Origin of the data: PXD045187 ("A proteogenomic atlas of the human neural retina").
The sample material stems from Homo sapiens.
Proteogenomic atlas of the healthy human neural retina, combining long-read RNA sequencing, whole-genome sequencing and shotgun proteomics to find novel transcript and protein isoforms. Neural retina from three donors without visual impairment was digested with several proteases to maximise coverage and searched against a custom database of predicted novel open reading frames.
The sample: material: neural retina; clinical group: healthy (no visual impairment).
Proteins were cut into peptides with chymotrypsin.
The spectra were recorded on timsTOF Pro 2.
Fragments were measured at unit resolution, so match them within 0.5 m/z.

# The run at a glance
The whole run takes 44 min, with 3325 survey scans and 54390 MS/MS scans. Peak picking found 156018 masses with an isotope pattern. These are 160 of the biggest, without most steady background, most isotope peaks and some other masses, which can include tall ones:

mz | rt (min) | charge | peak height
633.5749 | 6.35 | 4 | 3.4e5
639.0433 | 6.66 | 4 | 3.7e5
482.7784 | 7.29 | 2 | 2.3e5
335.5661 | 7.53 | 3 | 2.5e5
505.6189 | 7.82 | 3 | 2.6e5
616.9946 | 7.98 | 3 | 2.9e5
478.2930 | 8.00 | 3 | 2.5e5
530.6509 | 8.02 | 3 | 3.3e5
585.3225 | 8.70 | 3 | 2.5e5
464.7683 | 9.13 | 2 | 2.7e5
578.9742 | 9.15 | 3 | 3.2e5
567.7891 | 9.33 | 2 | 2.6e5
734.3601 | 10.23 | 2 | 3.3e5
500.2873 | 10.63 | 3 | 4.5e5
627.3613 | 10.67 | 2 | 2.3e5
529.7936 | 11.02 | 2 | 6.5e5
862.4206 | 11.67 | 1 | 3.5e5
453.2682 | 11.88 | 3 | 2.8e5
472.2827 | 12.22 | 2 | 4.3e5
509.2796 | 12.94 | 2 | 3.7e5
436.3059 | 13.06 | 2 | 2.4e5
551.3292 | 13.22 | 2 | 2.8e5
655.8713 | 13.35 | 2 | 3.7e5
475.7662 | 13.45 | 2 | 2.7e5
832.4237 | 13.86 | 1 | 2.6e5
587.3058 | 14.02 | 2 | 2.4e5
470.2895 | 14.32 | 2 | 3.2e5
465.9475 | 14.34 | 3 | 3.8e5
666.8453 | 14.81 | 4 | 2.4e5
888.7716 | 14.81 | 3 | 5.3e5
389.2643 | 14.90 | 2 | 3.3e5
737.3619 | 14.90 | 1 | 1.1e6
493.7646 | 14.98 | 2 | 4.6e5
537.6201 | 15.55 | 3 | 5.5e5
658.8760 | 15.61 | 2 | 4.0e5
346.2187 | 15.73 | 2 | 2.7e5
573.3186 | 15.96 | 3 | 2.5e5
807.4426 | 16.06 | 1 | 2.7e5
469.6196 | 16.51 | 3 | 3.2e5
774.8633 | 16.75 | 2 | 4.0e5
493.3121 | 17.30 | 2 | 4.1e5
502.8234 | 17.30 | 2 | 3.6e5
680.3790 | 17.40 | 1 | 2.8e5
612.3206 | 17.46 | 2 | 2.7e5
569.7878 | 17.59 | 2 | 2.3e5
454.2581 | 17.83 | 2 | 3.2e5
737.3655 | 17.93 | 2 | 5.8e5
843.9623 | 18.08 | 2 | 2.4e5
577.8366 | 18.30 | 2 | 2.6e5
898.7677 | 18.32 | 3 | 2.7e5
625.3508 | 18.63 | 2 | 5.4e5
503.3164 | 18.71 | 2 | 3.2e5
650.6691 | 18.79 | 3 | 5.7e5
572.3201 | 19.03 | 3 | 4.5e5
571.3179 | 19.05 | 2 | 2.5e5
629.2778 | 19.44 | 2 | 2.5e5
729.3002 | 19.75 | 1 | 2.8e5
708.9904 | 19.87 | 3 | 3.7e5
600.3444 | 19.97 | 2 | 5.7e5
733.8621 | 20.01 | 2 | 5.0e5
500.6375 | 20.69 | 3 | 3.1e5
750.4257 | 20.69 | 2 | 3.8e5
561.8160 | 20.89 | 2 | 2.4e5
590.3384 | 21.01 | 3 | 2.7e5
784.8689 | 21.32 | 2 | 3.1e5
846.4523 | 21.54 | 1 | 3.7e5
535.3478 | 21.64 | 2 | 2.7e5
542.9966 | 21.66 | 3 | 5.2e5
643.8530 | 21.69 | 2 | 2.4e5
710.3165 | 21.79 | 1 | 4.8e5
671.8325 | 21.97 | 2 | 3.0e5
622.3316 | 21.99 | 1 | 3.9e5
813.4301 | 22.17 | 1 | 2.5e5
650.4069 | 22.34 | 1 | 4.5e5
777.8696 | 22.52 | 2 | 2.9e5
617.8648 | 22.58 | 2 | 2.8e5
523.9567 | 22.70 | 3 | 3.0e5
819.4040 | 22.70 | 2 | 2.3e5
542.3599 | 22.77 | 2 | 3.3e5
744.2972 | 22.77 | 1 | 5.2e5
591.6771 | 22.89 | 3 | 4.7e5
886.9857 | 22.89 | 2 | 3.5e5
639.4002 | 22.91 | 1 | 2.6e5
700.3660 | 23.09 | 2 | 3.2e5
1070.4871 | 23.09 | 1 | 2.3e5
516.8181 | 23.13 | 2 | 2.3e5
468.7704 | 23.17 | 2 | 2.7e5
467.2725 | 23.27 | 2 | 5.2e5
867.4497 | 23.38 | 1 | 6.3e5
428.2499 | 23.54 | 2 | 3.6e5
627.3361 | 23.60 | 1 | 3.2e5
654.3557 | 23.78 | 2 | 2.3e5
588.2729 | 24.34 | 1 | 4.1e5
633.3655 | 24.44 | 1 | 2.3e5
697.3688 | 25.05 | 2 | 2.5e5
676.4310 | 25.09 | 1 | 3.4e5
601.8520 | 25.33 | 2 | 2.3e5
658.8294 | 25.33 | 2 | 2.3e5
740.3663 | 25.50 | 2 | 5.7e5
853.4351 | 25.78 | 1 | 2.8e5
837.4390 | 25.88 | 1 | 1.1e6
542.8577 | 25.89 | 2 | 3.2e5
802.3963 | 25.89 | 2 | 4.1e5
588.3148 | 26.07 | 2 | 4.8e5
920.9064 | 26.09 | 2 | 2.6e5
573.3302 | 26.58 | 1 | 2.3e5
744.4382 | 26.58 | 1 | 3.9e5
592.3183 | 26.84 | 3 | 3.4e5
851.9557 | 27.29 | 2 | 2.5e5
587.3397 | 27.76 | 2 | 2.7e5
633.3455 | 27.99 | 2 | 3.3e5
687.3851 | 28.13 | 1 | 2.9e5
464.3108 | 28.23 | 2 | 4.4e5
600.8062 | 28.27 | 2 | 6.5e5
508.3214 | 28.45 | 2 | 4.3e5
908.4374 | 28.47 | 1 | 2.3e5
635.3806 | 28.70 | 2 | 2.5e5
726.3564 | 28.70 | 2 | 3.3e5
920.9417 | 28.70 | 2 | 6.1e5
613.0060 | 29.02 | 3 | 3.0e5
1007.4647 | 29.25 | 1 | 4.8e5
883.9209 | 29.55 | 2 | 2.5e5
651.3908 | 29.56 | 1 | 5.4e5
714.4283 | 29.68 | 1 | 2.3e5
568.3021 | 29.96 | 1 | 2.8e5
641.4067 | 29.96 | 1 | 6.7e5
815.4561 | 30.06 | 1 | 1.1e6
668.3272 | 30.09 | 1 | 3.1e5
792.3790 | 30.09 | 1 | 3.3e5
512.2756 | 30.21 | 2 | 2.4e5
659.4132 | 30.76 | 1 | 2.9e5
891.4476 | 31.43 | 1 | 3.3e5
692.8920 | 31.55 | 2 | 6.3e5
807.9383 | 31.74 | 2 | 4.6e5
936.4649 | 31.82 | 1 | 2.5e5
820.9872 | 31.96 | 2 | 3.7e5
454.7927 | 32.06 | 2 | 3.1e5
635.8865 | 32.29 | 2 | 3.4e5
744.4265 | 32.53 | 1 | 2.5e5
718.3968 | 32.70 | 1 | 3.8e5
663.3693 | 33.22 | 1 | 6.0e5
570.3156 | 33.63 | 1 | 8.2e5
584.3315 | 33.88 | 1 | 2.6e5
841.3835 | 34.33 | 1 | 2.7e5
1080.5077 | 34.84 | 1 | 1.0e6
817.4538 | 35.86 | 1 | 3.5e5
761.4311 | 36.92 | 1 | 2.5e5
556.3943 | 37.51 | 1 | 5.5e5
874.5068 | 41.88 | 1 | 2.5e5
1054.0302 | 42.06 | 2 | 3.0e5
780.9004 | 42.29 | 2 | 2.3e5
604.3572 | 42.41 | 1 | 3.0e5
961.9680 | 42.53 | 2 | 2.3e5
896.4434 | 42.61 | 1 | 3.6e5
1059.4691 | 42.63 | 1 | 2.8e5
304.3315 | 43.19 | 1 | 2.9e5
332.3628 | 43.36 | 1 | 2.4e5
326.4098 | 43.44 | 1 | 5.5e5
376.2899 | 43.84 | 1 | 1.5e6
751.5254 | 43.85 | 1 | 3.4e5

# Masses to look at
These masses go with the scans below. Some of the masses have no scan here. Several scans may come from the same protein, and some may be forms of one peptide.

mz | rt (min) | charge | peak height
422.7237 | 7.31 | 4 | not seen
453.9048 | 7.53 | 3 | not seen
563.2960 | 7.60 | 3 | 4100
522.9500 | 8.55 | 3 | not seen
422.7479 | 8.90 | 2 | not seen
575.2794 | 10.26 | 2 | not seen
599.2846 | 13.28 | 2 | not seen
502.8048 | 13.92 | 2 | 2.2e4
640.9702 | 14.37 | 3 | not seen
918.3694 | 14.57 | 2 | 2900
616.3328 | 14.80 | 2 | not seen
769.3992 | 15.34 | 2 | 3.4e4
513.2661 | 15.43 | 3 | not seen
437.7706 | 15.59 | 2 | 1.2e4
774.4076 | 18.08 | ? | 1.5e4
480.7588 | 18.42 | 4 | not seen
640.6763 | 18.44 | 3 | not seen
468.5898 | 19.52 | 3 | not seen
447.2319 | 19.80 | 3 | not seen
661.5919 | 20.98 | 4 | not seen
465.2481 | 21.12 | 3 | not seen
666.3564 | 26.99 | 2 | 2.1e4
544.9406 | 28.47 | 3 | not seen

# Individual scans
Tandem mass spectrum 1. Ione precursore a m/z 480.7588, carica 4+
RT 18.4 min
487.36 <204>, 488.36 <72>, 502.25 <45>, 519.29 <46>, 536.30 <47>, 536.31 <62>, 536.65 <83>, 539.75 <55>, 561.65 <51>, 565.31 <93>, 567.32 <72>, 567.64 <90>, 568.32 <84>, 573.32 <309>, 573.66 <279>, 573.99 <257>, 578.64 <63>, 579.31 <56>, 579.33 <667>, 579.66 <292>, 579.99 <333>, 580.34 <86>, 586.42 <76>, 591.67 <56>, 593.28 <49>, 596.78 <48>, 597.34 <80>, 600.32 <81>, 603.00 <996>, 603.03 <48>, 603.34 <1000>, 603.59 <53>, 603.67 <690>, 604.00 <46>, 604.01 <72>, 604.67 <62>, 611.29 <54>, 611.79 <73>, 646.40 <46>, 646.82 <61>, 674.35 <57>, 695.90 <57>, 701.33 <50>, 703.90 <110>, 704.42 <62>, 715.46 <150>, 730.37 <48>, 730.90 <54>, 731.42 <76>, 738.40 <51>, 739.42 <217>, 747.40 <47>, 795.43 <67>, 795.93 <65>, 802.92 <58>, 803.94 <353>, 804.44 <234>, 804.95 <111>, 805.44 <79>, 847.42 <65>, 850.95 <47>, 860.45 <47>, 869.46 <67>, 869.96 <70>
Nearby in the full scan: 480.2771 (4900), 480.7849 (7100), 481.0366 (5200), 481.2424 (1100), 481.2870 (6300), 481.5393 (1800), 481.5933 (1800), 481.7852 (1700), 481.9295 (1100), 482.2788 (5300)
Ion assignments: 487.36 y4 | 488.36 y4+i | 536.65 y13(3+) | 568.32 y9(2+) or y5-H2O | 579.33 y14(3+) | 586.42 y5 | 603.67 b10(2+) | 703.90 y11(2+) | 715.46 y6 | 739.42 y12(2+) | 803.94 y13(2+)
Putative peptide: IAEEADRKYEEVARKL, probability 99%
Protein: Tropomyosin alpha-3 chain (TPM3, P06753) (or a close relative)

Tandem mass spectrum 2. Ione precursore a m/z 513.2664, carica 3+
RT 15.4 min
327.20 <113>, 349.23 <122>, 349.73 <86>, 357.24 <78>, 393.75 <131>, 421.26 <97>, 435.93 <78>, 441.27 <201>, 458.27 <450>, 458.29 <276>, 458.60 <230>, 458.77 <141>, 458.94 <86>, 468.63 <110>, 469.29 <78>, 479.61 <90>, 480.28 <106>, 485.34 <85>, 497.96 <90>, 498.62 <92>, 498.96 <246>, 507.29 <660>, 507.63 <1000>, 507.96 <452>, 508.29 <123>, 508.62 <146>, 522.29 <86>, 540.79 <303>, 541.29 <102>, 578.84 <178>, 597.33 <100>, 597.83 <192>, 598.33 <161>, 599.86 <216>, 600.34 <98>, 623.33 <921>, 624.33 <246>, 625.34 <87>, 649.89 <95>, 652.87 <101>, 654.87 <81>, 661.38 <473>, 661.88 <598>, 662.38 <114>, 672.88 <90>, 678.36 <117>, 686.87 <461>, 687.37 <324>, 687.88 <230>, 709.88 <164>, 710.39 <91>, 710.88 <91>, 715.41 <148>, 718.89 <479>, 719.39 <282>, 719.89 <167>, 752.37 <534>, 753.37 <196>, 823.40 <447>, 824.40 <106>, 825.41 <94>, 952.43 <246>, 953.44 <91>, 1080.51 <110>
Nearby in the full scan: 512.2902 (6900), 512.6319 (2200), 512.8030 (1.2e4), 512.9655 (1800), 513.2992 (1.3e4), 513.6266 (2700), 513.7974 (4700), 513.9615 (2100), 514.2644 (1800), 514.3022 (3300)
Ion assignments: 327.20 b3-H2O | 393.75 b7(2+) | 441.27 b4-NH3 or y11(3+) | 458.27 b4 or b8(2+) | 507.63 prec-H2O(3+) | 522.29 y4 | 540.79 y9(2+) | 597.33 y10(2+) | 623.33 y5 | 624.33 y5+i | 661.38 y11(2+) | 686.87 b12(2+) | 715.41 b6 | 718.89 y12(2+) | 752.37 y6 | 753.37 y6+i | 823.40 y7 | 824.40 y7+i | 952.43 y8 | 953.44 y8+i | 1080.51 y9
Putative peptide: TDKLKEAETRAEF, probability 99%
Protein: Tropomyosin alpha-3 chain (TPM3, P06753)

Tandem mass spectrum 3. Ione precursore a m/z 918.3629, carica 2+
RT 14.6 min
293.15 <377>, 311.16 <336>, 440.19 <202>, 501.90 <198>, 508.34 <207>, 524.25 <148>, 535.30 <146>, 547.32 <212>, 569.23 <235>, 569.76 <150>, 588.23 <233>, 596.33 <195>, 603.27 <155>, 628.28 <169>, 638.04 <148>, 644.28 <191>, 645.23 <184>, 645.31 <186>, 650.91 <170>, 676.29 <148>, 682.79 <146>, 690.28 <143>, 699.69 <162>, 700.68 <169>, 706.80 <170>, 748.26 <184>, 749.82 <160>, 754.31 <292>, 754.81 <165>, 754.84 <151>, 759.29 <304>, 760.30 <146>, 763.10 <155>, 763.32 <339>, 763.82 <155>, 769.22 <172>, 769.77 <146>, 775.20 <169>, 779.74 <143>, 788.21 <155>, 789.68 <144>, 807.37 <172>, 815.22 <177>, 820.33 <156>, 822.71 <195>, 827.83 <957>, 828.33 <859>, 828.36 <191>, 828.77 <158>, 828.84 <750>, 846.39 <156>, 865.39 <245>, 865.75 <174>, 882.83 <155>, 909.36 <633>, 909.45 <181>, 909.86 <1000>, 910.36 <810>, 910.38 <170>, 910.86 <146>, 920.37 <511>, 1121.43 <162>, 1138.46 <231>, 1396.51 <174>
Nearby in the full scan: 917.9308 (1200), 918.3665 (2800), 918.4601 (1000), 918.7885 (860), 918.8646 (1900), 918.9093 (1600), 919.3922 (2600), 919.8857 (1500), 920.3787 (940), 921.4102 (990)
Ion assignments: 293.15 y2-H2O | 311.16 y2 | 440.19 y3 | 569.23 y4 | 569.76 b11(2+) | 628.28 b6-NH3 | 645.31 b6 | 763.32 b14(2+) | 769.22 y6 | 827.83 b15(2+) | 865.39 b8 | 909.36 prec-H2O(2+) | 1121.43 b11-NH3 | 1138.46 b11 | 1396.51 b13
Putative peptide: QDTRGSYGSDAEEEEY, probability 99%
Protein: Tight junction protein 2 (TJP2, Q9UDY2)

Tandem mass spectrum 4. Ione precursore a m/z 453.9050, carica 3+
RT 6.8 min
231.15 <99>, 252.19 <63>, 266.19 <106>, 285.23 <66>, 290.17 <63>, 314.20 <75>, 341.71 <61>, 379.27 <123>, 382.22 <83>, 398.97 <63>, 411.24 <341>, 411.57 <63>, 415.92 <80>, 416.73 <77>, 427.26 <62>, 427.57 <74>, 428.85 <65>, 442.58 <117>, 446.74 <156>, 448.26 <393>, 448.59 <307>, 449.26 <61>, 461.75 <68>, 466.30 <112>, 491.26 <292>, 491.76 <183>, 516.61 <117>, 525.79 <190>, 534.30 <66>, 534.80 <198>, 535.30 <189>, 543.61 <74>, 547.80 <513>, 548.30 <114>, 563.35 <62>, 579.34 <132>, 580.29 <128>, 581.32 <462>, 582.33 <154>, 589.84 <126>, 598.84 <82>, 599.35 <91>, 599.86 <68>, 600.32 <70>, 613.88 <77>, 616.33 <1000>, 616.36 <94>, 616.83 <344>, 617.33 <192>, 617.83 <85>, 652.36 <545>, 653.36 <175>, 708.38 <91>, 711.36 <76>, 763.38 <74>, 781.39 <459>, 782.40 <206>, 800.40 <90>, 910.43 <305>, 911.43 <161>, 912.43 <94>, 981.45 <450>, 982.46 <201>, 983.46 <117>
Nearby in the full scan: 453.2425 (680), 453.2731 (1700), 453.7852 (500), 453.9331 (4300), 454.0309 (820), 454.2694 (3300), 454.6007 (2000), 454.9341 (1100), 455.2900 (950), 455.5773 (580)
Ion assignments: 266.19 b2 | 290.17 b5(2+) | 379.27 b3 | 411.24 y10(3+) | 446.74 y7-H2O(2+) | 466.30 y3 | 491.26 y8(2+) | 525.79 b9(2+) | 547.80 y9(2+) | 563.35 y4-H2O | 579.34 b5 | 581.32 y4 | 582.33 y4+i | 589.84 b10(2+) | 616.33 y10(2+) | 652.36 y5 | 653.36 y5+i | 708.38 b6 | 763.38 y6-H2O | 781.39 y6 | 782.40 y6+i | 910.43 y7 | 911.43 y7+i | 981.45 y8 | 982.46 y8+i
Putative peptide: KHIAEEADRKY, probability 99%
Protein: Tropomyosin alpha-3 chain (TPM3, P06753) (or a close relative)

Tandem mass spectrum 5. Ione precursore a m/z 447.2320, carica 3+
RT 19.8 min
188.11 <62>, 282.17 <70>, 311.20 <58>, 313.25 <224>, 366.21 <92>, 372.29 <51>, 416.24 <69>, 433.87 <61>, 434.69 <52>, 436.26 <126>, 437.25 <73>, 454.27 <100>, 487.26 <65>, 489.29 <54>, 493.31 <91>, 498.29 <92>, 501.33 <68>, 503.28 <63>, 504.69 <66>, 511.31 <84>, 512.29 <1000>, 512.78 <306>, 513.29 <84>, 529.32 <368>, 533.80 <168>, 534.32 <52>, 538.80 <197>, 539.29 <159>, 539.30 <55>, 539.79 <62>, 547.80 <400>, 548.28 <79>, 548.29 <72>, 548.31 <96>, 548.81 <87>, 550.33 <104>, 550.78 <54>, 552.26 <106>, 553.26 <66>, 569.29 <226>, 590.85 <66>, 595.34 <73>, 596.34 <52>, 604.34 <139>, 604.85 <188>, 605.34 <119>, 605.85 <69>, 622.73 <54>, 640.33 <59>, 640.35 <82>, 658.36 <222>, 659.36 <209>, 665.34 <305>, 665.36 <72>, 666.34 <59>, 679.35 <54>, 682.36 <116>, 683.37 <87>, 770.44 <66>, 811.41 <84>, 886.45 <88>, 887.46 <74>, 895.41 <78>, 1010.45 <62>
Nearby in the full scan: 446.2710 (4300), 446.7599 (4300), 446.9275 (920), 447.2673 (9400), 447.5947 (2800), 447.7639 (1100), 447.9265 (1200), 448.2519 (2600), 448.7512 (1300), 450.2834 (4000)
Ion assignments: 313.25 b3 | 372.29 a4 | 436.26 y4-H2O | 454.27 y4 | 501.33 a5 | 503.28 b9-H2O(2+) | 511.31 b5-H2O | 512.29 b9(2+) | 529.32 b5 | 538.80 b10-H2O(2+) | 547.80 b10(2+) | 552.26 y5-NH3 | 569.29 y5 | 595.34 b11-H2O(2+) | 604.34 b11(2+) | 640.35 b6-H2O | 658.36 b6 | 665.34 y6-NH3 | 682.36 y6 | 811.41 y7 | 886.45 b8 | 1010.45 y9-NH3
Putative peptide: KAISEELDHALN, probability 99%
Protein: Tropomyosin alpha-3 chain (TPM3, P06753) (or a close relative)

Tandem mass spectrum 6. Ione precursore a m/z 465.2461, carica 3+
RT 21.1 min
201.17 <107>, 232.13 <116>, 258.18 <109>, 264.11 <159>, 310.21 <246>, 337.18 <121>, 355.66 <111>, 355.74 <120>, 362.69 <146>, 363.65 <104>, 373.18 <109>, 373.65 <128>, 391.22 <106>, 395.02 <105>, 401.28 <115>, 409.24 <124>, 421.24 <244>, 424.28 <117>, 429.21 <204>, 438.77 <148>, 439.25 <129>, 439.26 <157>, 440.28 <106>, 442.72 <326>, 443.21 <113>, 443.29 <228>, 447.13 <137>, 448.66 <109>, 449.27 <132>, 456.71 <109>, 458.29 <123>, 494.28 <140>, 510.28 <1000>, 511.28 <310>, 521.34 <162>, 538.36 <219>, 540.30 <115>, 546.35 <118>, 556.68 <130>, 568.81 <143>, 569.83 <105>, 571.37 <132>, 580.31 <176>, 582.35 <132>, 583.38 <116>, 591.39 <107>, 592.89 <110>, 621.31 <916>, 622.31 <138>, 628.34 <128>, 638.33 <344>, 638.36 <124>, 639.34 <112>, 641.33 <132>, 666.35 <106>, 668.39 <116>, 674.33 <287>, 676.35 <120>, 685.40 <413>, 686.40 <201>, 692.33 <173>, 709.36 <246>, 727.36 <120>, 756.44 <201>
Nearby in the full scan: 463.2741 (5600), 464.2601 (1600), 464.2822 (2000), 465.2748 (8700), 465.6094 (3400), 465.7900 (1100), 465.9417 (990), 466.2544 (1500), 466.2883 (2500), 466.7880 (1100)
Ion assignments: 310.21 y2 | 439.26 y3 | 442.72 b8(2+) | 443.29 b4 | 510.28 y4 | 511.28 y4+i | 538.36 b5-H2O | 621.31 y5-NH3 | 622.31 y5-NH3+i | 638.33 y5 | 685.40 b6 | 686.40 b6+i | 709.36 y6 | 756.44 b7
Putative peptide: NLKSLEAQAEKY, probability 99%
Protein: Tropomyosin alpha-3 chain (TPM3, P06753) (or a close relative)

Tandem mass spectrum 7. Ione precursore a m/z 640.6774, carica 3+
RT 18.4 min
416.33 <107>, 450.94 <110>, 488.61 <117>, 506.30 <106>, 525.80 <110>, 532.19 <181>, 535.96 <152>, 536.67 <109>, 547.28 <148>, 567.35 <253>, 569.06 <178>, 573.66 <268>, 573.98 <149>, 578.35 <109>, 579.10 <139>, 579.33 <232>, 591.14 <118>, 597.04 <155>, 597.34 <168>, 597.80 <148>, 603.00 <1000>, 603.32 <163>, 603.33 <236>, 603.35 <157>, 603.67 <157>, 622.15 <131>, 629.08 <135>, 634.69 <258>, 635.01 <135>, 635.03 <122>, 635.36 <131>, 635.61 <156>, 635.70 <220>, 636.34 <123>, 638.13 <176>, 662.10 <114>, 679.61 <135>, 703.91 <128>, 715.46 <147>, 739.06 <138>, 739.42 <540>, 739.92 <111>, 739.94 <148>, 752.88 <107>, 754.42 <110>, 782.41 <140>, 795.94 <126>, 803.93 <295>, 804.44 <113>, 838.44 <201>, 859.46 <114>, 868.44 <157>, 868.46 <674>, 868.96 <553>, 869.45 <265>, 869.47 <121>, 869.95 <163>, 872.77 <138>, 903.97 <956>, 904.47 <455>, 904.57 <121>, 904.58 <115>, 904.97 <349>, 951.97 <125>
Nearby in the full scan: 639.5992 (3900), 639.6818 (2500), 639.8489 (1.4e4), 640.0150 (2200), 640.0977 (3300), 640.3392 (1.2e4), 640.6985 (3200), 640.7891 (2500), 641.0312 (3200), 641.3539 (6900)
The same neutral mass as scan 1, in a different charge state and at about the same time. Recurring here: that scan's y6, y11(2+), y12(2+) and y13(2+).
Ion assignments: 416.33 y3 | 603.00 y15(3+) or b10(2+) | 703.91 y11(2+) | 715.46 y6 | 739.42 y12(2+) | 752.88 b13(2+) | 803.93 y13(2+) | 868.46 y14(2+) | 903.97 y15(2+)
Putative peptide: IAEEADRKYEEVARKL, probability 99%
Protein: Tropomyosin alpha-3 chain (TPM3, P06753) (or a close relative)

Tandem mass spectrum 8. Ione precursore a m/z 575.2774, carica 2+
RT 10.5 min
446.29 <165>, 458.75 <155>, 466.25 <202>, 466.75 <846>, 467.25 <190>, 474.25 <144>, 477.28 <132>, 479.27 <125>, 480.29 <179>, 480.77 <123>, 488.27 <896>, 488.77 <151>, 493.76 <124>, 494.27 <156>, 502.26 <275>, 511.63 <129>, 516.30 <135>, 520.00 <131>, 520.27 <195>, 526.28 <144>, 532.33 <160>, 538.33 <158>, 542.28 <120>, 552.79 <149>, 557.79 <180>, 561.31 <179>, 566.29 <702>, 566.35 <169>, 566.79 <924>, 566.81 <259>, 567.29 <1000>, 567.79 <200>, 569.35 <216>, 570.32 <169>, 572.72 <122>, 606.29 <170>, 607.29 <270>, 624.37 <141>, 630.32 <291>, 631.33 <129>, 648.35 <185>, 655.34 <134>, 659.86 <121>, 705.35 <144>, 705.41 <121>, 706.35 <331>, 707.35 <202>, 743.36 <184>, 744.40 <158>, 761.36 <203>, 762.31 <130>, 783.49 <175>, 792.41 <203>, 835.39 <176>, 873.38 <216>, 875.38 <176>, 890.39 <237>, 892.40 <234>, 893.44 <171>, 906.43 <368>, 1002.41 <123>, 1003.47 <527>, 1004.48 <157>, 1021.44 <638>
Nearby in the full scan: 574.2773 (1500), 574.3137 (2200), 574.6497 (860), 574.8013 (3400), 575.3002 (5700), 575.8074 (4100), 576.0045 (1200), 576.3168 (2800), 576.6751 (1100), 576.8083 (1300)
Ion assignments: 520.27 y4 | 566.29 prec-H2O(2+) | 630.32 b5 | 648.35 y5 | 743.36 b6-H2O | 761.36 b6 | 762.31 b6+i | 873.38 b7-NH3 | 890.39 b7 | 906.43 y7 | 1003.47 b8 | 1021.44 y8
Putative peptide: KDEEKMELQ, probability 50% or KDEEKMEIQ, probability 50%
Protein: Tropomyosin alpha-3 chain (TPM3, P06753) (or a close relative)

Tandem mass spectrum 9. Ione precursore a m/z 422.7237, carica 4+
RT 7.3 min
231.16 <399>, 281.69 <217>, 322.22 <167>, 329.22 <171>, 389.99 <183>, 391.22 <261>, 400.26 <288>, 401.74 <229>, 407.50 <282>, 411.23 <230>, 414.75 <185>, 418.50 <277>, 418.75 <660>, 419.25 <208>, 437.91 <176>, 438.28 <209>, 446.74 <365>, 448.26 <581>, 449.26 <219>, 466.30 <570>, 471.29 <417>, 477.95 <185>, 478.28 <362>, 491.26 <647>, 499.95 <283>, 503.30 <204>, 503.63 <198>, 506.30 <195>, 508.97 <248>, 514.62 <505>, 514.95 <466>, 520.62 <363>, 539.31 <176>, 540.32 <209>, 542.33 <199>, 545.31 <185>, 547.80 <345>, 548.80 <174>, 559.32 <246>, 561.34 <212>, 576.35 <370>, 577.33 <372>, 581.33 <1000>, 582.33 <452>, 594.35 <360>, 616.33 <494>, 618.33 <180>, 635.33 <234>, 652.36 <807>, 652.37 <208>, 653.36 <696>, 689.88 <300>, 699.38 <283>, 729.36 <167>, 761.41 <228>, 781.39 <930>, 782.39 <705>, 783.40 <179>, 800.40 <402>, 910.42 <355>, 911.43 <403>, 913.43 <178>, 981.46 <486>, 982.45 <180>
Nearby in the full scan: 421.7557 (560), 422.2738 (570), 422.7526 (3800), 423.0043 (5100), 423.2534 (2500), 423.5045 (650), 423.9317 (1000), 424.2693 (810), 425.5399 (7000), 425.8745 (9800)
Relative to scan 4, this peptide measures about 328.17 Da heavier. The peaks in common include scan 4's y4, y5, y6, y7, y8, y8(2+), y9(2+) and y10(2+). Shifted by that mass, divided by the ion's charge: scan 4's b2 to 594.35 (b5 here), b9(2+) to 689.88 (b12(2+) here), y10(3+) to 520.62 (y13(3+) here).
Ion assignments: 329.22 b3 | 389.99 b7(2+) | 391.22 y6(2+) | 418.50 prec-H2O(4+) | 448.26 y3-H2O | 466.30 y3 | 491.26 y8(2+) | 503.30 b13(3+) | 520.62 y13(3+) | 545.31 b10-H2O(2+) | 547.80 y9(2+) | 576.35 b5-H2O | 577.33 b5-NH3 | 581.33 y4 | 582.33 y4+i | 594.35 b5 | 616.33 y10(2+) | 635.33 y5-NH3 | 652.36 y5 | 689.88 b12(2+) | 781.39 y6 | 910.42 y7 | 981.46 y8 | 982.45 y8+i
Putative peptide: KEAKHIAEEADRKY, probability 99%
Protein: Tropomyosin alpha-3 chain (TPM3, P06753) (or a close relative)

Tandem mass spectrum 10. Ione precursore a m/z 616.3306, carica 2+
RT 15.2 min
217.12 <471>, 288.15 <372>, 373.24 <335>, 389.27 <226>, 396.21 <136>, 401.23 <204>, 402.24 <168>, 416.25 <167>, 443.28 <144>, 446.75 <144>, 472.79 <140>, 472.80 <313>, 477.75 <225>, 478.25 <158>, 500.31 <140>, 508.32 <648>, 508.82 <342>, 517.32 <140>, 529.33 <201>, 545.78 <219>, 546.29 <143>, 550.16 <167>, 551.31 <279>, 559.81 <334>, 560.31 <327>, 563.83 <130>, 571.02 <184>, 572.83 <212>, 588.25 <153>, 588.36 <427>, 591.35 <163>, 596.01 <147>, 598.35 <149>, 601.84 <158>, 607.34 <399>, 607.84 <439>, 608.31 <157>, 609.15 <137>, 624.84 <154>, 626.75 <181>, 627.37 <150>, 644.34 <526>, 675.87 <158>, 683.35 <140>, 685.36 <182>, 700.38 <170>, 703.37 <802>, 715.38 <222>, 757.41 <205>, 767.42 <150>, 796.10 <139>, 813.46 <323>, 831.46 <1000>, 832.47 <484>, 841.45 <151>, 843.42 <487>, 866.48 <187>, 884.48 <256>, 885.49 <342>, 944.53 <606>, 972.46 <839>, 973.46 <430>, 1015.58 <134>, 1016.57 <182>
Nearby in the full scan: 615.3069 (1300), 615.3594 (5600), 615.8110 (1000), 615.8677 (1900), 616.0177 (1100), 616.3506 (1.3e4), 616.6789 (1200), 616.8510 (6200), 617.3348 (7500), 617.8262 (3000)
Ion assignments: 217.12 b2 | 288.15 b3 | 373.24 a4 | 389.27 y3 | 401.23 b4 | 416.25 y7(2+) | 472.80 y8(2+) | 500.31 y4-NH3 | 508.32 y9(2+) | 517.32 y4 | 529.33 b5 | 572.83 y10(2+) | 588.36 y5 | 607.34 prec-H2O(2+) | 627.37 b6-NH3 | 644.34 b6 | 685.36 y6-H2O | 703.37 y6 | 715.38 b7 | 831.46 y7 | 832.47 y7+i | 843.42 b8 | 944.53 y8 | 972.46 b9 | 973.46 b9+i | 1015.58 y9
Putative peptide: SEALKDAQEKL, probability 99%
Protein: Tropomyosin alpha-3 chain (TPM3, P06753) (or a close relative)

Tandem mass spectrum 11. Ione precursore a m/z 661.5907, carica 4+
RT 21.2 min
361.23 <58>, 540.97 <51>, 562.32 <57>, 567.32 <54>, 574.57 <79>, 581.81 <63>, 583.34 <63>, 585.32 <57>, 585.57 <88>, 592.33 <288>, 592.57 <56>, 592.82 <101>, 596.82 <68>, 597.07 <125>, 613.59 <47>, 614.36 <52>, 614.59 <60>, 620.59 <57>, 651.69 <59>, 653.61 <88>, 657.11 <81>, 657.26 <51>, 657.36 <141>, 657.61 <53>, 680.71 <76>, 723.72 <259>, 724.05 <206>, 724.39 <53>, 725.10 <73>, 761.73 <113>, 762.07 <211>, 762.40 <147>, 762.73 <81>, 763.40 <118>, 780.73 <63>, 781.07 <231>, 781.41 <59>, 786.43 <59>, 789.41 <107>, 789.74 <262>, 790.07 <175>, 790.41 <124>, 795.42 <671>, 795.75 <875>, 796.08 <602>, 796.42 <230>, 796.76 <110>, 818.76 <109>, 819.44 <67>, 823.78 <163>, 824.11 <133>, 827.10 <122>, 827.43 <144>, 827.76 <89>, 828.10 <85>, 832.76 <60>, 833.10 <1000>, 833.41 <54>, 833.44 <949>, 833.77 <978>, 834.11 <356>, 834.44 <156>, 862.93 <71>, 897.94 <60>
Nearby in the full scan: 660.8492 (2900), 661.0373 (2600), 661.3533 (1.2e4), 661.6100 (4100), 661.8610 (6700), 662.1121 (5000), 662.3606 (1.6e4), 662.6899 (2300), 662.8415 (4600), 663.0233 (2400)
Ion assignments: nothing assigned
Putative peptide: not identified

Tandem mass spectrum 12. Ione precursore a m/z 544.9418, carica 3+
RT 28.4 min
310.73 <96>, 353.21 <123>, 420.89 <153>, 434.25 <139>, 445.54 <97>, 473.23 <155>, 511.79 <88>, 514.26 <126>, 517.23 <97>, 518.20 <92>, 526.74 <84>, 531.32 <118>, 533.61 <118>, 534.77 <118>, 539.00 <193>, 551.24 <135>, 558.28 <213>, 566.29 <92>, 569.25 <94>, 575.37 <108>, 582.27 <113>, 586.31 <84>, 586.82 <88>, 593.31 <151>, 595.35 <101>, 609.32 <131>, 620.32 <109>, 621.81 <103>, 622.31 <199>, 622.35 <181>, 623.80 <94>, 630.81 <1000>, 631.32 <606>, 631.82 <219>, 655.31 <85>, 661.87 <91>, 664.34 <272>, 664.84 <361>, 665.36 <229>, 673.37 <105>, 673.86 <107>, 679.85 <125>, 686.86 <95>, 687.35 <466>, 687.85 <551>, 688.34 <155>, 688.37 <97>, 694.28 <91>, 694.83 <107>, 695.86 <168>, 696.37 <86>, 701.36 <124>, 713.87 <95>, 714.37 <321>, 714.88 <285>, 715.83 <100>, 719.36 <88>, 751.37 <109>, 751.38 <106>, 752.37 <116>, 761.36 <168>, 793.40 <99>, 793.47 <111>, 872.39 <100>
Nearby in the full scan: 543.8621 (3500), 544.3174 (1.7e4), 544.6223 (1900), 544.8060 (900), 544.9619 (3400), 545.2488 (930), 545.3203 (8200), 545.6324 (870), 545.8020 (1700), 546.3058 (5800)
Ion assignments: 566.29 b9(2+) or y9(2+) | 630.81 y10(2+) or b10(2+) | 687.35 b11(2+) | 751.37 b12(2+) | 761.36 b6
Putative peptide: KDEEKMEIQEIQL, probability 45% or KDEEKMELQEIQL, probability 45%
Protein: Tropomyosin alpha-3 chain (TPM3, P06753) (or a close relative)

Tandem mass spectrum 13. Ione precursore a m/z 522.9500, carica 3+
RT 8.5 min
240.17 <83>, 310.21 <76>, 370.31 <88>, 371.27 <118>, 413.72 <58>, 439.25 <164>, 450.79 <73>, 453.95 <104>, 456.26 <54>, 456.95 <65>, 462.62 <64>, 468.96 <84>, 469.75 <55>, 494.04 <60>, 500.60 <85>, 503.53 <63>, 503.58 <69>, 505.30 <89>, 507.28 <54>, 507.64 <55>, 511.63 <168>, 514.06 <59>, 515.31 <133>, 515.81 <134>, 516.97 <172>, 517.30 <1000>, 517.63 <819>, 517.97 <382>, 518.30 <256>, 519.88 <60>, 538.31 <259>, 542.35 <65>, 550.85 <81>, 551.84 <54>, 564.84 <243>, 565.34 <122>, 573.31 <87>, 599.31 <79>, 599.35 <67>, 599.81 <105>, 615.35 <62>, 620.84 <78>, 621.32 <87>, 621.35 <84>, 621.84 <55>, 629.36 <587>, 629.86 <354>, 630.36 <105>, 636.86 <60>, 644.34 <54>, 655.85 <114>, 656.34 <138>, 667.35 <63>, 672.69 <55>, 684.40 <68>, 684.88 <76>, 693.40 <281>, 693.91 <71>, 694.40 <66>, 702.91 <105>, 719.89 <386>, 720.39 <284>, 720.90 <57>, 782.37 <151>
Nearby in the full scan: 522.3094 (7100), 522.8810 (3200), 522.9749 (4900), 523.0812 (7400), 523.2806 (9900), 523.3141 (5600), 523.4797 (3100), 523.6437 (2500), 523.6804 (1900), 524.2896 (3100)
Ion assignments: 240.17 b2-NH3 | 310.21 y2 | 370.31 b3 | 439.25 y3 | 450.79 b8(2+) | 456.26 y7(2+) | 515.31 b9(2+) | 517.30 prec-H2O(3+) | 538.31 y4 | 564.84 b10(2+) | 599.31 y10(2+) | 629.36 b11(2+) | 655.85 y11(2+) | 667.35 y5 | 693.40 b12(2+) | 719.89 y12(2+) | 782.37 y6
Putative peptide: KKLKGTEDEVEKY, probability 90%

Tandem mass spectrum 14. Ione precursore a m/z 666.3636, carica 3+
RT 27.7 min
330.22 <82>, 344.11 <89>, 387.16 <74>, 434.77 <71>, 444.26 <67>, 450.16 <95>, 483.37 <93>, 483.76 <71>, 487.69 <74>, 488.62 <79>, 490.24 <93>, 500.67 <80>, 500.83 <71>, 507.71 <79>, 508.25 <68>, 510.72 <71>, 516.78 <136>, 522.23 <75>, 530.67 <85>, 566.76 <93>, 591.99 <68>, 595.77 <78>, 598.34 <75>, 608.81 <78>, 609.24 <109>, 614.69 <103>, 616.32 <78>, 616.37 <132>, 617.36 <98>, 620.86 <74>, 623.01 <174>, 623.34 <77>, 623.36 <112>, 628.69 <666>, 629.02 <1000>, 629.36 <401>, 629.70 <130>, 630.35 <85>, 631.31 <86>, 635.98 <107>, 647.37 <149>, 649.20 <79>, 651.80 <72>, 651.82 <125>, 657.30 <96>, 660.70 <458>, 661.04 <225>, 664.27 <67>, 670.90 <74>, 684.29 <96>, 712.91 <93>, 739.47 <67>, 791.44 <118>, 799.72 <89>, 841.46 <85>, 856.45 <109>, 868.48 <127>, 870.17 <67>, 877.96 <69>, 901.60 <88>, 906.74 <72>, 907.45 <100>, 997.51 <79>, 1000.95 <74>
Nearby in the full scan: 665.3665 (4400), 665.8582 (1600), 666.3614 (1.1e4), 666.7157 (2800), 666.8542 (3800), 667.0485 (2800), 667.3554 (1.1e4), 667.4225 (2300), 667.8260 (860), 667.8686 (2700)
Ion assignments: 434.77 b7(2+) | 444.26 y7(2+) | 483.37 a4 | 500.67 y8(2+) | 598.34 y5-H2O | 616.37 y5 | 623.01 b15(3+) | 629.36 y10(2+) | 660.70 prec-H2O(3+) | 739.47 b6 | 868.48 b7 | 997.51 b8
Putative peptide: RIQLVEEELDRAQERL, probability 90%
Protein: Tropomyosin alpha-3 chain (TPM3, P06753) (or a close relative)

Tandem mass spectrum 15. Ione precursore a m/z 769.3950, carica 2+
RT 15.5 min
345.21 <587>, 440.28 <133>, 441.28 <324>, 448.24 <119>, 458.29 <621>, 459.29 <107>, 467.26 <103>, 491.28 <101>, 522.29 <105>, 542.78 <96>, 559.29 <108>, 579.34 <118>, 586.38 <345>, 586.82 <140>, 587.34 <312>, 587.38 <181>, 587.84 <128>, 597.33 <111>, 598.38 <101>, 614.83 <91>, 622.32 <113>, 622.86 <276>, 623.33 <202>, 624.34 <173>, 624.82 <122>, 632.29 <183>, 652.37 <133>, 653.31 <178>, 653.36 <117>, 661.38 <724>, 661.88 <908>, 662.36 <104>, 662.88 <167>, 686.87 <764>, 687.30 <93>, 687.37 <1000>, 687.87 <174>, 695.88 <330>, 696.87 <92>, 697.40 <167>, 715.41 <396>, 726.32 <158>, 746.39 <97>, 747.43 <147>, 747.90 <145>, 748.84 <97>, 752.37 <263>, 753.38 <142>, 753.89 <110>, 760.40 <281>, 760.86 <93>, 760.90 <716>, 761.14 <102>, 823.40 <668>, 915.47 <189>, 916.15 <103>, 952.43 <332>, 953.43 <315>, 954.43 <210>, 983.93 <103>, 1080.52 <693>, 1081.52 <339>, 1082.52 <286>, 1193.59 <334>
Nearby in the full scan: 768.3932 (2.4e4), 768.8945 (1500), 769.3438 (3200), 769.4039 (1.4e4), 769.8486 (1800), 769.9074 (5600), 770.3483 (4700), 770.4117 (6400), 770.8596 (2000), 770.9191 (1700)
The same neutral mass as scan 2, at another charge and at about the same time. The peaks in common include that scan's y4, y5, y6, y7, y8, y9, y10(2+) and y11(2+).
Ion assignments: 345.21 b3 | 440.28 b4-H2O | 441.28 b4-NH3 | 458.29 b4 | 459.29 b4+i | 522.29 y4 | 586.38 b5 | 597.33 y10(2+) | 623.33 y5 | 661.38 y11(2+) | 686.87 b12(2+) | 697.40 b6-H2O | 715.41 b6 | 752.37 y6 | 753.38 y6+i | 760.40 prec-H2O(2+) | 823.40 y7 | 915.47 b8 | 952.43 y8 | 1080.52 y9 | 1081.52 y9+i | 1193.59 y10
Putative peptide: TDKLKEAETRAEF, probability 99%
Protein: Tropomyosin alpha-3 chain (TPM3, P06753)

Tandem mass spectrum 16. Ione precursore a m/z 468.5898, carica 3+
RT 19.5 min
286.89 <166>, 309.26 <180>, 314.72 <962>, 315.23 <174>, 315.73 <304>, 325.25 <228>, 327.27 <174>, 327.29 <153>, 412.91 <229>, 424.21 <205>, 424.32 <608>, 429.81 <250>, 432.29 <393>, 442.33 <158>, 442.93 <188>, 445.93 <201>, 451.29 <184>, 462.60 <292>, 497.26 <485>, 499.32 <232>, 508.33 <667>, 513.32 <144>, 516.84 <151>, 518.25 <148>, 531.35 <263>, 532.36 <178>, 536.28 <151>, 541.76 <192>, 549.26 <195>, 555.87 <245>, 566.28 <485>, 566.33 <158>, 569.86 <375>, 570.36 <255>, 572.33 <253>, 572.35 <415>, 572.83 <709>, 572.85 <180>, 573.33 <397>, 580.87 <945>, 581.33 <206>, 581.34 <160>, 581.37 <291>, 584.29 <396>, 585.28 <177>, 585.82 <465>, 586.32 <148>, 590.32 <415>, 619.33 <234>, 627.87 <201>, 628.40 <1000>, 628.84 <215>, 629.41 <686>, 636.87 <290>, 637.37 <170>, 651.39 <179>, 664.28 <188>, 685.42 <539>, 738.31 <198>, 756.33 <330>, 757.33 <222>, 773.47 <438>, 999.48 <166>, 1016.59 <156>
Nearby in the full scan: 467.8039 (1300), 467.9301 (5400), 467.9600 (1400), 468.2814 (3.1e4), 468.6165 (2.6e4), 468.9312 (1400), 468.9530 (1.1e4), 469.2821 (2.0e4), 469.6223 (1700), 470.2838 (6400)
Ion assignments: 315.23 b6(2+) | 499.32 y4-NH3 | 572.83 b10(2+) | 1016.59 b9
Putative peptide: EDELAAMQKKLK, probability 90%
Protein: Tropomyosin alpha-3 chain (TPM3, P06753)

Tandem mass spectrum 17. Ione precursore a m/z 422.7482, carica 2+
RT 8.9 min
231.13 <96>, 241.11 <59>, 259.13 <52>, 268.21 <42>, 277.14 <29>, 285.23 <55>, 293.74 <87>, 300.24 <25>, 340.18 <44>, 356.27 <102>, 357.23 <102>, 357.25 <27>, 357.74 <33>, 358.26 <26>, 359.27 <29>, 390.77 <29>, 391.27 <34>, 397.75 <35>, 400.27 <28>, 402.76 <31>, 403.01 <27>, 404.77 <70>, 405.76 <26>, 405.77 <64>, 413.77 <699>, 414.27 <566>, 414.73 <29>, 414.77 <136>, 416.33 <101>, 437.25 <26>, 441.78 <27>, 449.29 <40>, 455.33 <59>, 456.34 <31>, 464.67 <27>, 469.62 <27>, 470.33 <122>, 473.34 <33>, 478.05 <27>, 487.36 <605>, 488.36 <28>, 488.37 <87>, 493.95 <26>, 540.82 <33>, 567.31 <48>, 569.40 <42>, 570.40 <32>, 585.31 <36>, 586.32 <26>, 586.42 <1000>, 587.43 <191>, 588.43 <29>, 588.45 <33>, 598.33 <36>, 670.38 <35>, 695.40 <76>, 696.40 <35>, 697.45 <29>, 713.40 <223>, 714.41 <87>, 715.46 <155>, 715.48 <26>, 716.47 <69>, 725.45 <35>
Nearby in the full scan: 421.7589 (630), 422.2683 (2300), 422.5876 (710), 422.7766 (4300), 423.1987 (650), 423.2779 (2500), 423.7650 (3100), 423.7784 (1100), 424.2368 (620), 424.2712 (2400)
Relative to scan 1, this peptide measures about 1075.52 Da lighter. Recurring here: that scan's y4, y5 and y6.
Ion assignments: 231.13 a2 | 241.11 b2-H2O | 259.13 b2 | 293.74 y5(2+) | 340.18 b3-H2O | 357.23 b6(2+) | 413.77 prec-H2O(2+) | 416.33 y3 | 470.33 y4-NH3 | 487.36 y4 | 488.36 y4+i | 567.31 b5-H2O | 569.40 y5-NH3 | 585.31 b5 | 586.42 y5 | 587.43 y5+i | 695.40 b6-H2O | 713.40 b6 | 714.41 b6+i | 715.46 y6
Putative peptide: EEVARKL, probability 99%
Protein: Tropomyosin alpha-3 chain (TPM3, P06753) (or a close relative)

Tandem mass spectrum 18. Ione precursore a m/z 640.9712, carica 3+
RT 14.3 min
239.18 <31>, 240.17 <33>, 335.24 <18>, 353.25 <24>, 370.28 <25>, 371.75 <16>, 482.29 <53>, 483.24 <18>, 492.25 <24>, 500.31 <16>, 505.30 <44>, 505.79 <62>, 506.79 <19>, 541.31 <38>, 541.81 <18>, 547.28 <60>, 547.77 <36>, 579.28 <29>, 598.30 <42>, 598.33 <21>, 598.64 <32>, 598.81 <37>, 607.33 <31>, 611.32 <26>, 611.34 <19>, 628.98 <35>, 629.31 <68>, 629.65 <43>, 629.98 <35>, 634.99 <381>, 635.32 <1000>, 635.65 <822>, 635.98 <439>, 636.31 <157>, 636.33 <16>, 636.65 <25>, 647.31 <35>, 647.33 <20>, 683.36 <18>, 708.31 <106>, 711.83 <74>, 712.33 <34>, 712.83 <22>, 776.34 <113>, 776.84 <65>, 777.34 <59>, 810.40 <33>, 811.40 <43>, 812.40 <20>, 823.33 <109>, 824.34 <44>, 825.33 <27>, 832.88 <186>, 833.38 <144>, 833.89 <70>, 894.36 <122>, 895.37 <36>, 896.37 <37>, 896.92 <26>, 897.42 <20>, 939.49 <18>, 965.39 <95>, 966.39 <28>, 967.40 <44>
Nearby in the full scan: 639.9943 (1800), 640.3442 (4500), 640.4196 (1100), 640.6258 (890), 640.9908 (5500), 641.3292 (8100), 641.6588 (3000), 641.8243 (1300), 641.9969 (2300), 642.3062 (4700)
Ion assignments: 239.18 b2-H2O | 240.17 b2-NH3 | 353.25 b3-NH3 | 370.28 b3 | 482.29 b4-NH3 | 483.24 b4-NH3+i | 492.25 y4 | 547.28 y10(2+) | 579.28 y5 | 607.33 b11(2+) | 611.32 b5-NH3 | 635.32 prec-H2O(3+) | 647.31 y12(2+) | 708.31 y6 | 711.83 y13(2+) | 776.34 y14(2+) | 810.40 b7-H2O | 811.40 b7-NH3 | 812.40 b7-NH3+i | 823.33 y7 | 824.34 y7+i | 832.88 y15(2+) | 894.36 y8 | 895.37 y8+i | 896.92 y16(2+) | 965.39 y9 | 966.39 y9+i
Putative peptide: QKLEEAEKAADESERGM, probability 99%
Protein: Tropomyosin alpha-3 chain (TPM3, P06753) (or a close relative)

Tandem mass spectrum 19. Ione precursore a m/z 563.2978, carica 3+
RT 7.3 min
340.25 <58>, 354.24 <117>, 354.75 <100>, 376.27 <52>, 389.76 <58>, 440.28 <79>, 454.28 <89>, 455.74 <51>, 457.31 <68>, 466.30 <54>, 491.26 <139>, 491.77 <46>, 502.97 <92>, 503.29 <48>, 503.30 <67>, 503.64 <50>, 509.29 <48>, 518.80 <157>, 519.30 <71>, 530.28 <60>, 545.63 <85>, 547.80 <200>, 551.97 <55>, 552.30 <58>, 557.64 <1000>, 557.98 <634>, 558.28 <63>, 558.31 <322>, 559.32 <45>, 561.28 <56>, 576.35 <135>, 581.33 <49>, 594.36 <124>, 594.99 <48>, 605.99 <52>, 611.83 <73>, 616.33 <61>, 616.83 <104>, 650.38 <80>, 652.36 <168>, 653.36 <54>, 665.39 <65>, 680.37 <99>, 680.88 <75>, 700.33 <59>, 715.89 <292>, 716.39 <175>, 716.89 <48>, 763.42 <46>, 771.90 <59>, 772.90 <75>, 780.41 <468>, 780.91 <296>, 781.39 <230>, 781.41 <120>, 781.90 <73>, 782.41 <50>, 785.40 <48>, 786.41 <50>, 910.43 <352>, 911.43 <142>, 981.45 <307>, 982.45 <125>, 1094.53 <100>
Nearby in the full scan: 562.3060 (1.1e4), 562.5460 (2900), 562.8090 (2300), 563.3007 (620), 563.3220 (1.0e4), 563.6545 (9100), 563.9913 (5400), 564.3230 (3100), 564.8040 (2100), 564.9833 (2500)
The same neutral mass as scan 9, at another charge and at about the same time. The peaks in common include scan 9's y4, y5, y6, y7, y8, y8(2+), y9(2+) and y10(2+).
Ion assignments: 354.24 b6(2+) | 389.76 b7(2+) | 440.28 b4-NH3 | 455.74 y7(2+) | 457.31 b4 | 466.30 y3 | 491.26 y8(2+) | 502.97 b13(3+) | 518.80 b9(2+) | 547.80 y9(2+) | 557.64 prec-H2O(3+) | 576.35 b5-H2O | 581.33 y4 | 594.36 b5 | 611.83 b11(2+) | 616.33 y10(2+) | 652.36 y5 | 653.36 y5+i | 680.37 y11(2+) | 715.89 y12(2+) | 763.42 y6-H2O | 780.41 y13(2+) | 781.39 y6 | 910.43 y7 | 911.43 y7+i | 981.45 y8 | 982.45 y8+i | 1094.53 y9
Putative peptide: KEAKHIAEEADRKY, probability 99%
Protein: Tropomyosin alpha-3 chain (TPM3, P06753) (or a close relative)

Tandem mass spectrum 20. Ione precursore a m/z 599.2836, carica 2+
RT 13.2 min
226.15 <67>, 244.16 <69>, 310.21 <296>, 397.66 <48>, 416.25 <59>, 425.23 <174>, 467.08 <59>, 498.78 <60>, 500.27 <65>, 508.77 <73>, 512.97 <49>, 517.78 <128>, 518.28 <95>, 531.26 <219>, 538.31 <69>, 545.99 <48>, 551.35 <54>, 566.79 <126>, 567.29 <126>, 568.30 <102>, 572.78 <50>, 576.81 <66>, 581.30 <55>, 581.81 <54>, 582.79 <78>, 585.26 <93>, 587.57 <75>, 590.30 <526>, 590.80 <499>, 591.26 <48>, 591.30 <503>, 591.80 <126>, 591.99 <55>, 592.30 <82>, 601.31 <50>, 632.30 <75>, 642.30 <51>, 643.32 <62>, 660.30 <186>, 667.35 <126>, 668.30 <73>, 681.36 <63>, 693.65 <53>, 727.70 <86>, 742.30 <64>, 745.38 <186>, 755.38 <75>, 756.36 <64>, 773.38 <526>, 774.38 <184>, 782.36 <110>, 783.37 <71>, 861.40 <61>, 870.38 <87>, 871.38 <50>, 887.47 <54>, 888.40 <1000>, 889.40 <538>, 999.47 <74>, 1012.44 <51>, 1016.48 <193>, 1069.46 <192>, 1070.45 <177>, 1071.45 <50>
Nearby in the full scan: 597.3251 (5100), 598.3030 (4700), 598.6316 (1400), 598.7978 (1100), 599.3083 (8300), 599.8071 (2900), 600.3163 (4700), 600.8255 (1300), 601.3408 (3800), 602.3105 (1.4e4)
Ion assignments: 310.21 y2 | 416.25 b4 | 425.23 y3 | 531.26 b5 | 538.31 y4 | 590.30 prec-H2O(2+) | 632.30 a6 | 642.30 b6-H2O | 643.32 b6-NH3 | 660.30 b6 | 667.35 y5 | 745.38 a7 | 755.38 b7-H2O | 773.38 b7 | 774.38 b7+i | 782.36 y6 | 783.37 y6+i | 870.38 b8-H2O | 888.40 b8 | 889.40 b8+i | 999.47 b9-NH3 | 1012.44 y8 | 1016.48 b9 | 1069.46 y9
Putative peptide: KGTEDELDKY, probability 99%
Protein: Tropomyosin alpha-3 chain (TPM3, P06753) (or a close relative)

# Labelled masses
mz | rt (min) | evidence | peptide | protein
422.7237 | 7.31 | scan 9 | KEAKHIAEEADRKY | TPM3 (or a close relative)
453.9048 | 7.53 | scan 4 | KHIAEEADRKY | TPM3 (or a close relative)
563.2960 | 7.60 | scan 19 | KEAKHIAEEADRKY | TPM3 (or a close relative)
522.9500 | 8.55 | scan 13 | KKLKGTEDEVEKY | -
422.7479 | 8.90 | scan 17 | EEVARKL | TPM3 (or a close relative)
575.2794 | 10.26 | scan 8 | KDEEKMELQ (I or L uncertain) | TPM3 (or a close relative)
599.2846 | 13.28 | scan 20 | KGTEDELDKY | TPM3 (or a close relative)
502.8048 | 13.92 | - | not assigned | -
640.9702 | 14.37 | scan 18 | QKLEEAEKAADESERGM | TPM3 (or a close relative)
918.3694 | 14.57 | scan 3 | QDTRGSYGSDAEEEEY | TJP2
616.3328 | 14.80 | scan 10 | SEALKDAQEKL | TPM3 (or a close relative)
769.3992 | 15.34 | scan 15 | TDKLKEAETRAEF | TPM3
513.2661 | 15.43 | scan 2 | TDKLKEAETRAEF | TPM3
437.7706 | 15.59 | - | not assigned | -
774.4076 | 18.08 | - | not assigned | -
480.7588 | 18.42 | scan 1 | IAEEADRKYEEVARKL | TPM3 (or a close relative)
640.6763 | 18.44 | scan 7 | IAEEADRKYEEVARKL | TPM3 (or a close relative)
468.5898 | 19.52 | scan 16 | EDELAAMQKKLK | TPM3
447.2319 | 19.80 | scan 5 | KAISEELDHALN | TPM3 (or a close relative)
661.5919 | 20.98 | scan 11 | not assigned | -
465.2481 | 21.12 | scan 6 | NLKSLEAQAEKY | TPM3 (or a close relative)
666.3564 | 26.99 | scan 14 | RIQLVEEELDRAQERL | TPM3 (or a close relative)
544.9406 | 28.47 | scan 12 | KDEEKMEIQEIQL (I or L uncertain) | TPM3 (or a close relative)

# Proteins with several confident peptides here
- Scans 1, 2, 4, 5, 6, 7, 8, 9, 10, 12, 14, 15, 16, 17, 18, 19 and 20: 14 peptides of Tropomyosin alpha-3 chain (TPM3, P06753). These scans cover residues 41-72, 92-107, 112-128, 137-170, 204-215, 230-242 and 269-280 of its 285 residues. 12 of the peptides could also come from a close relative.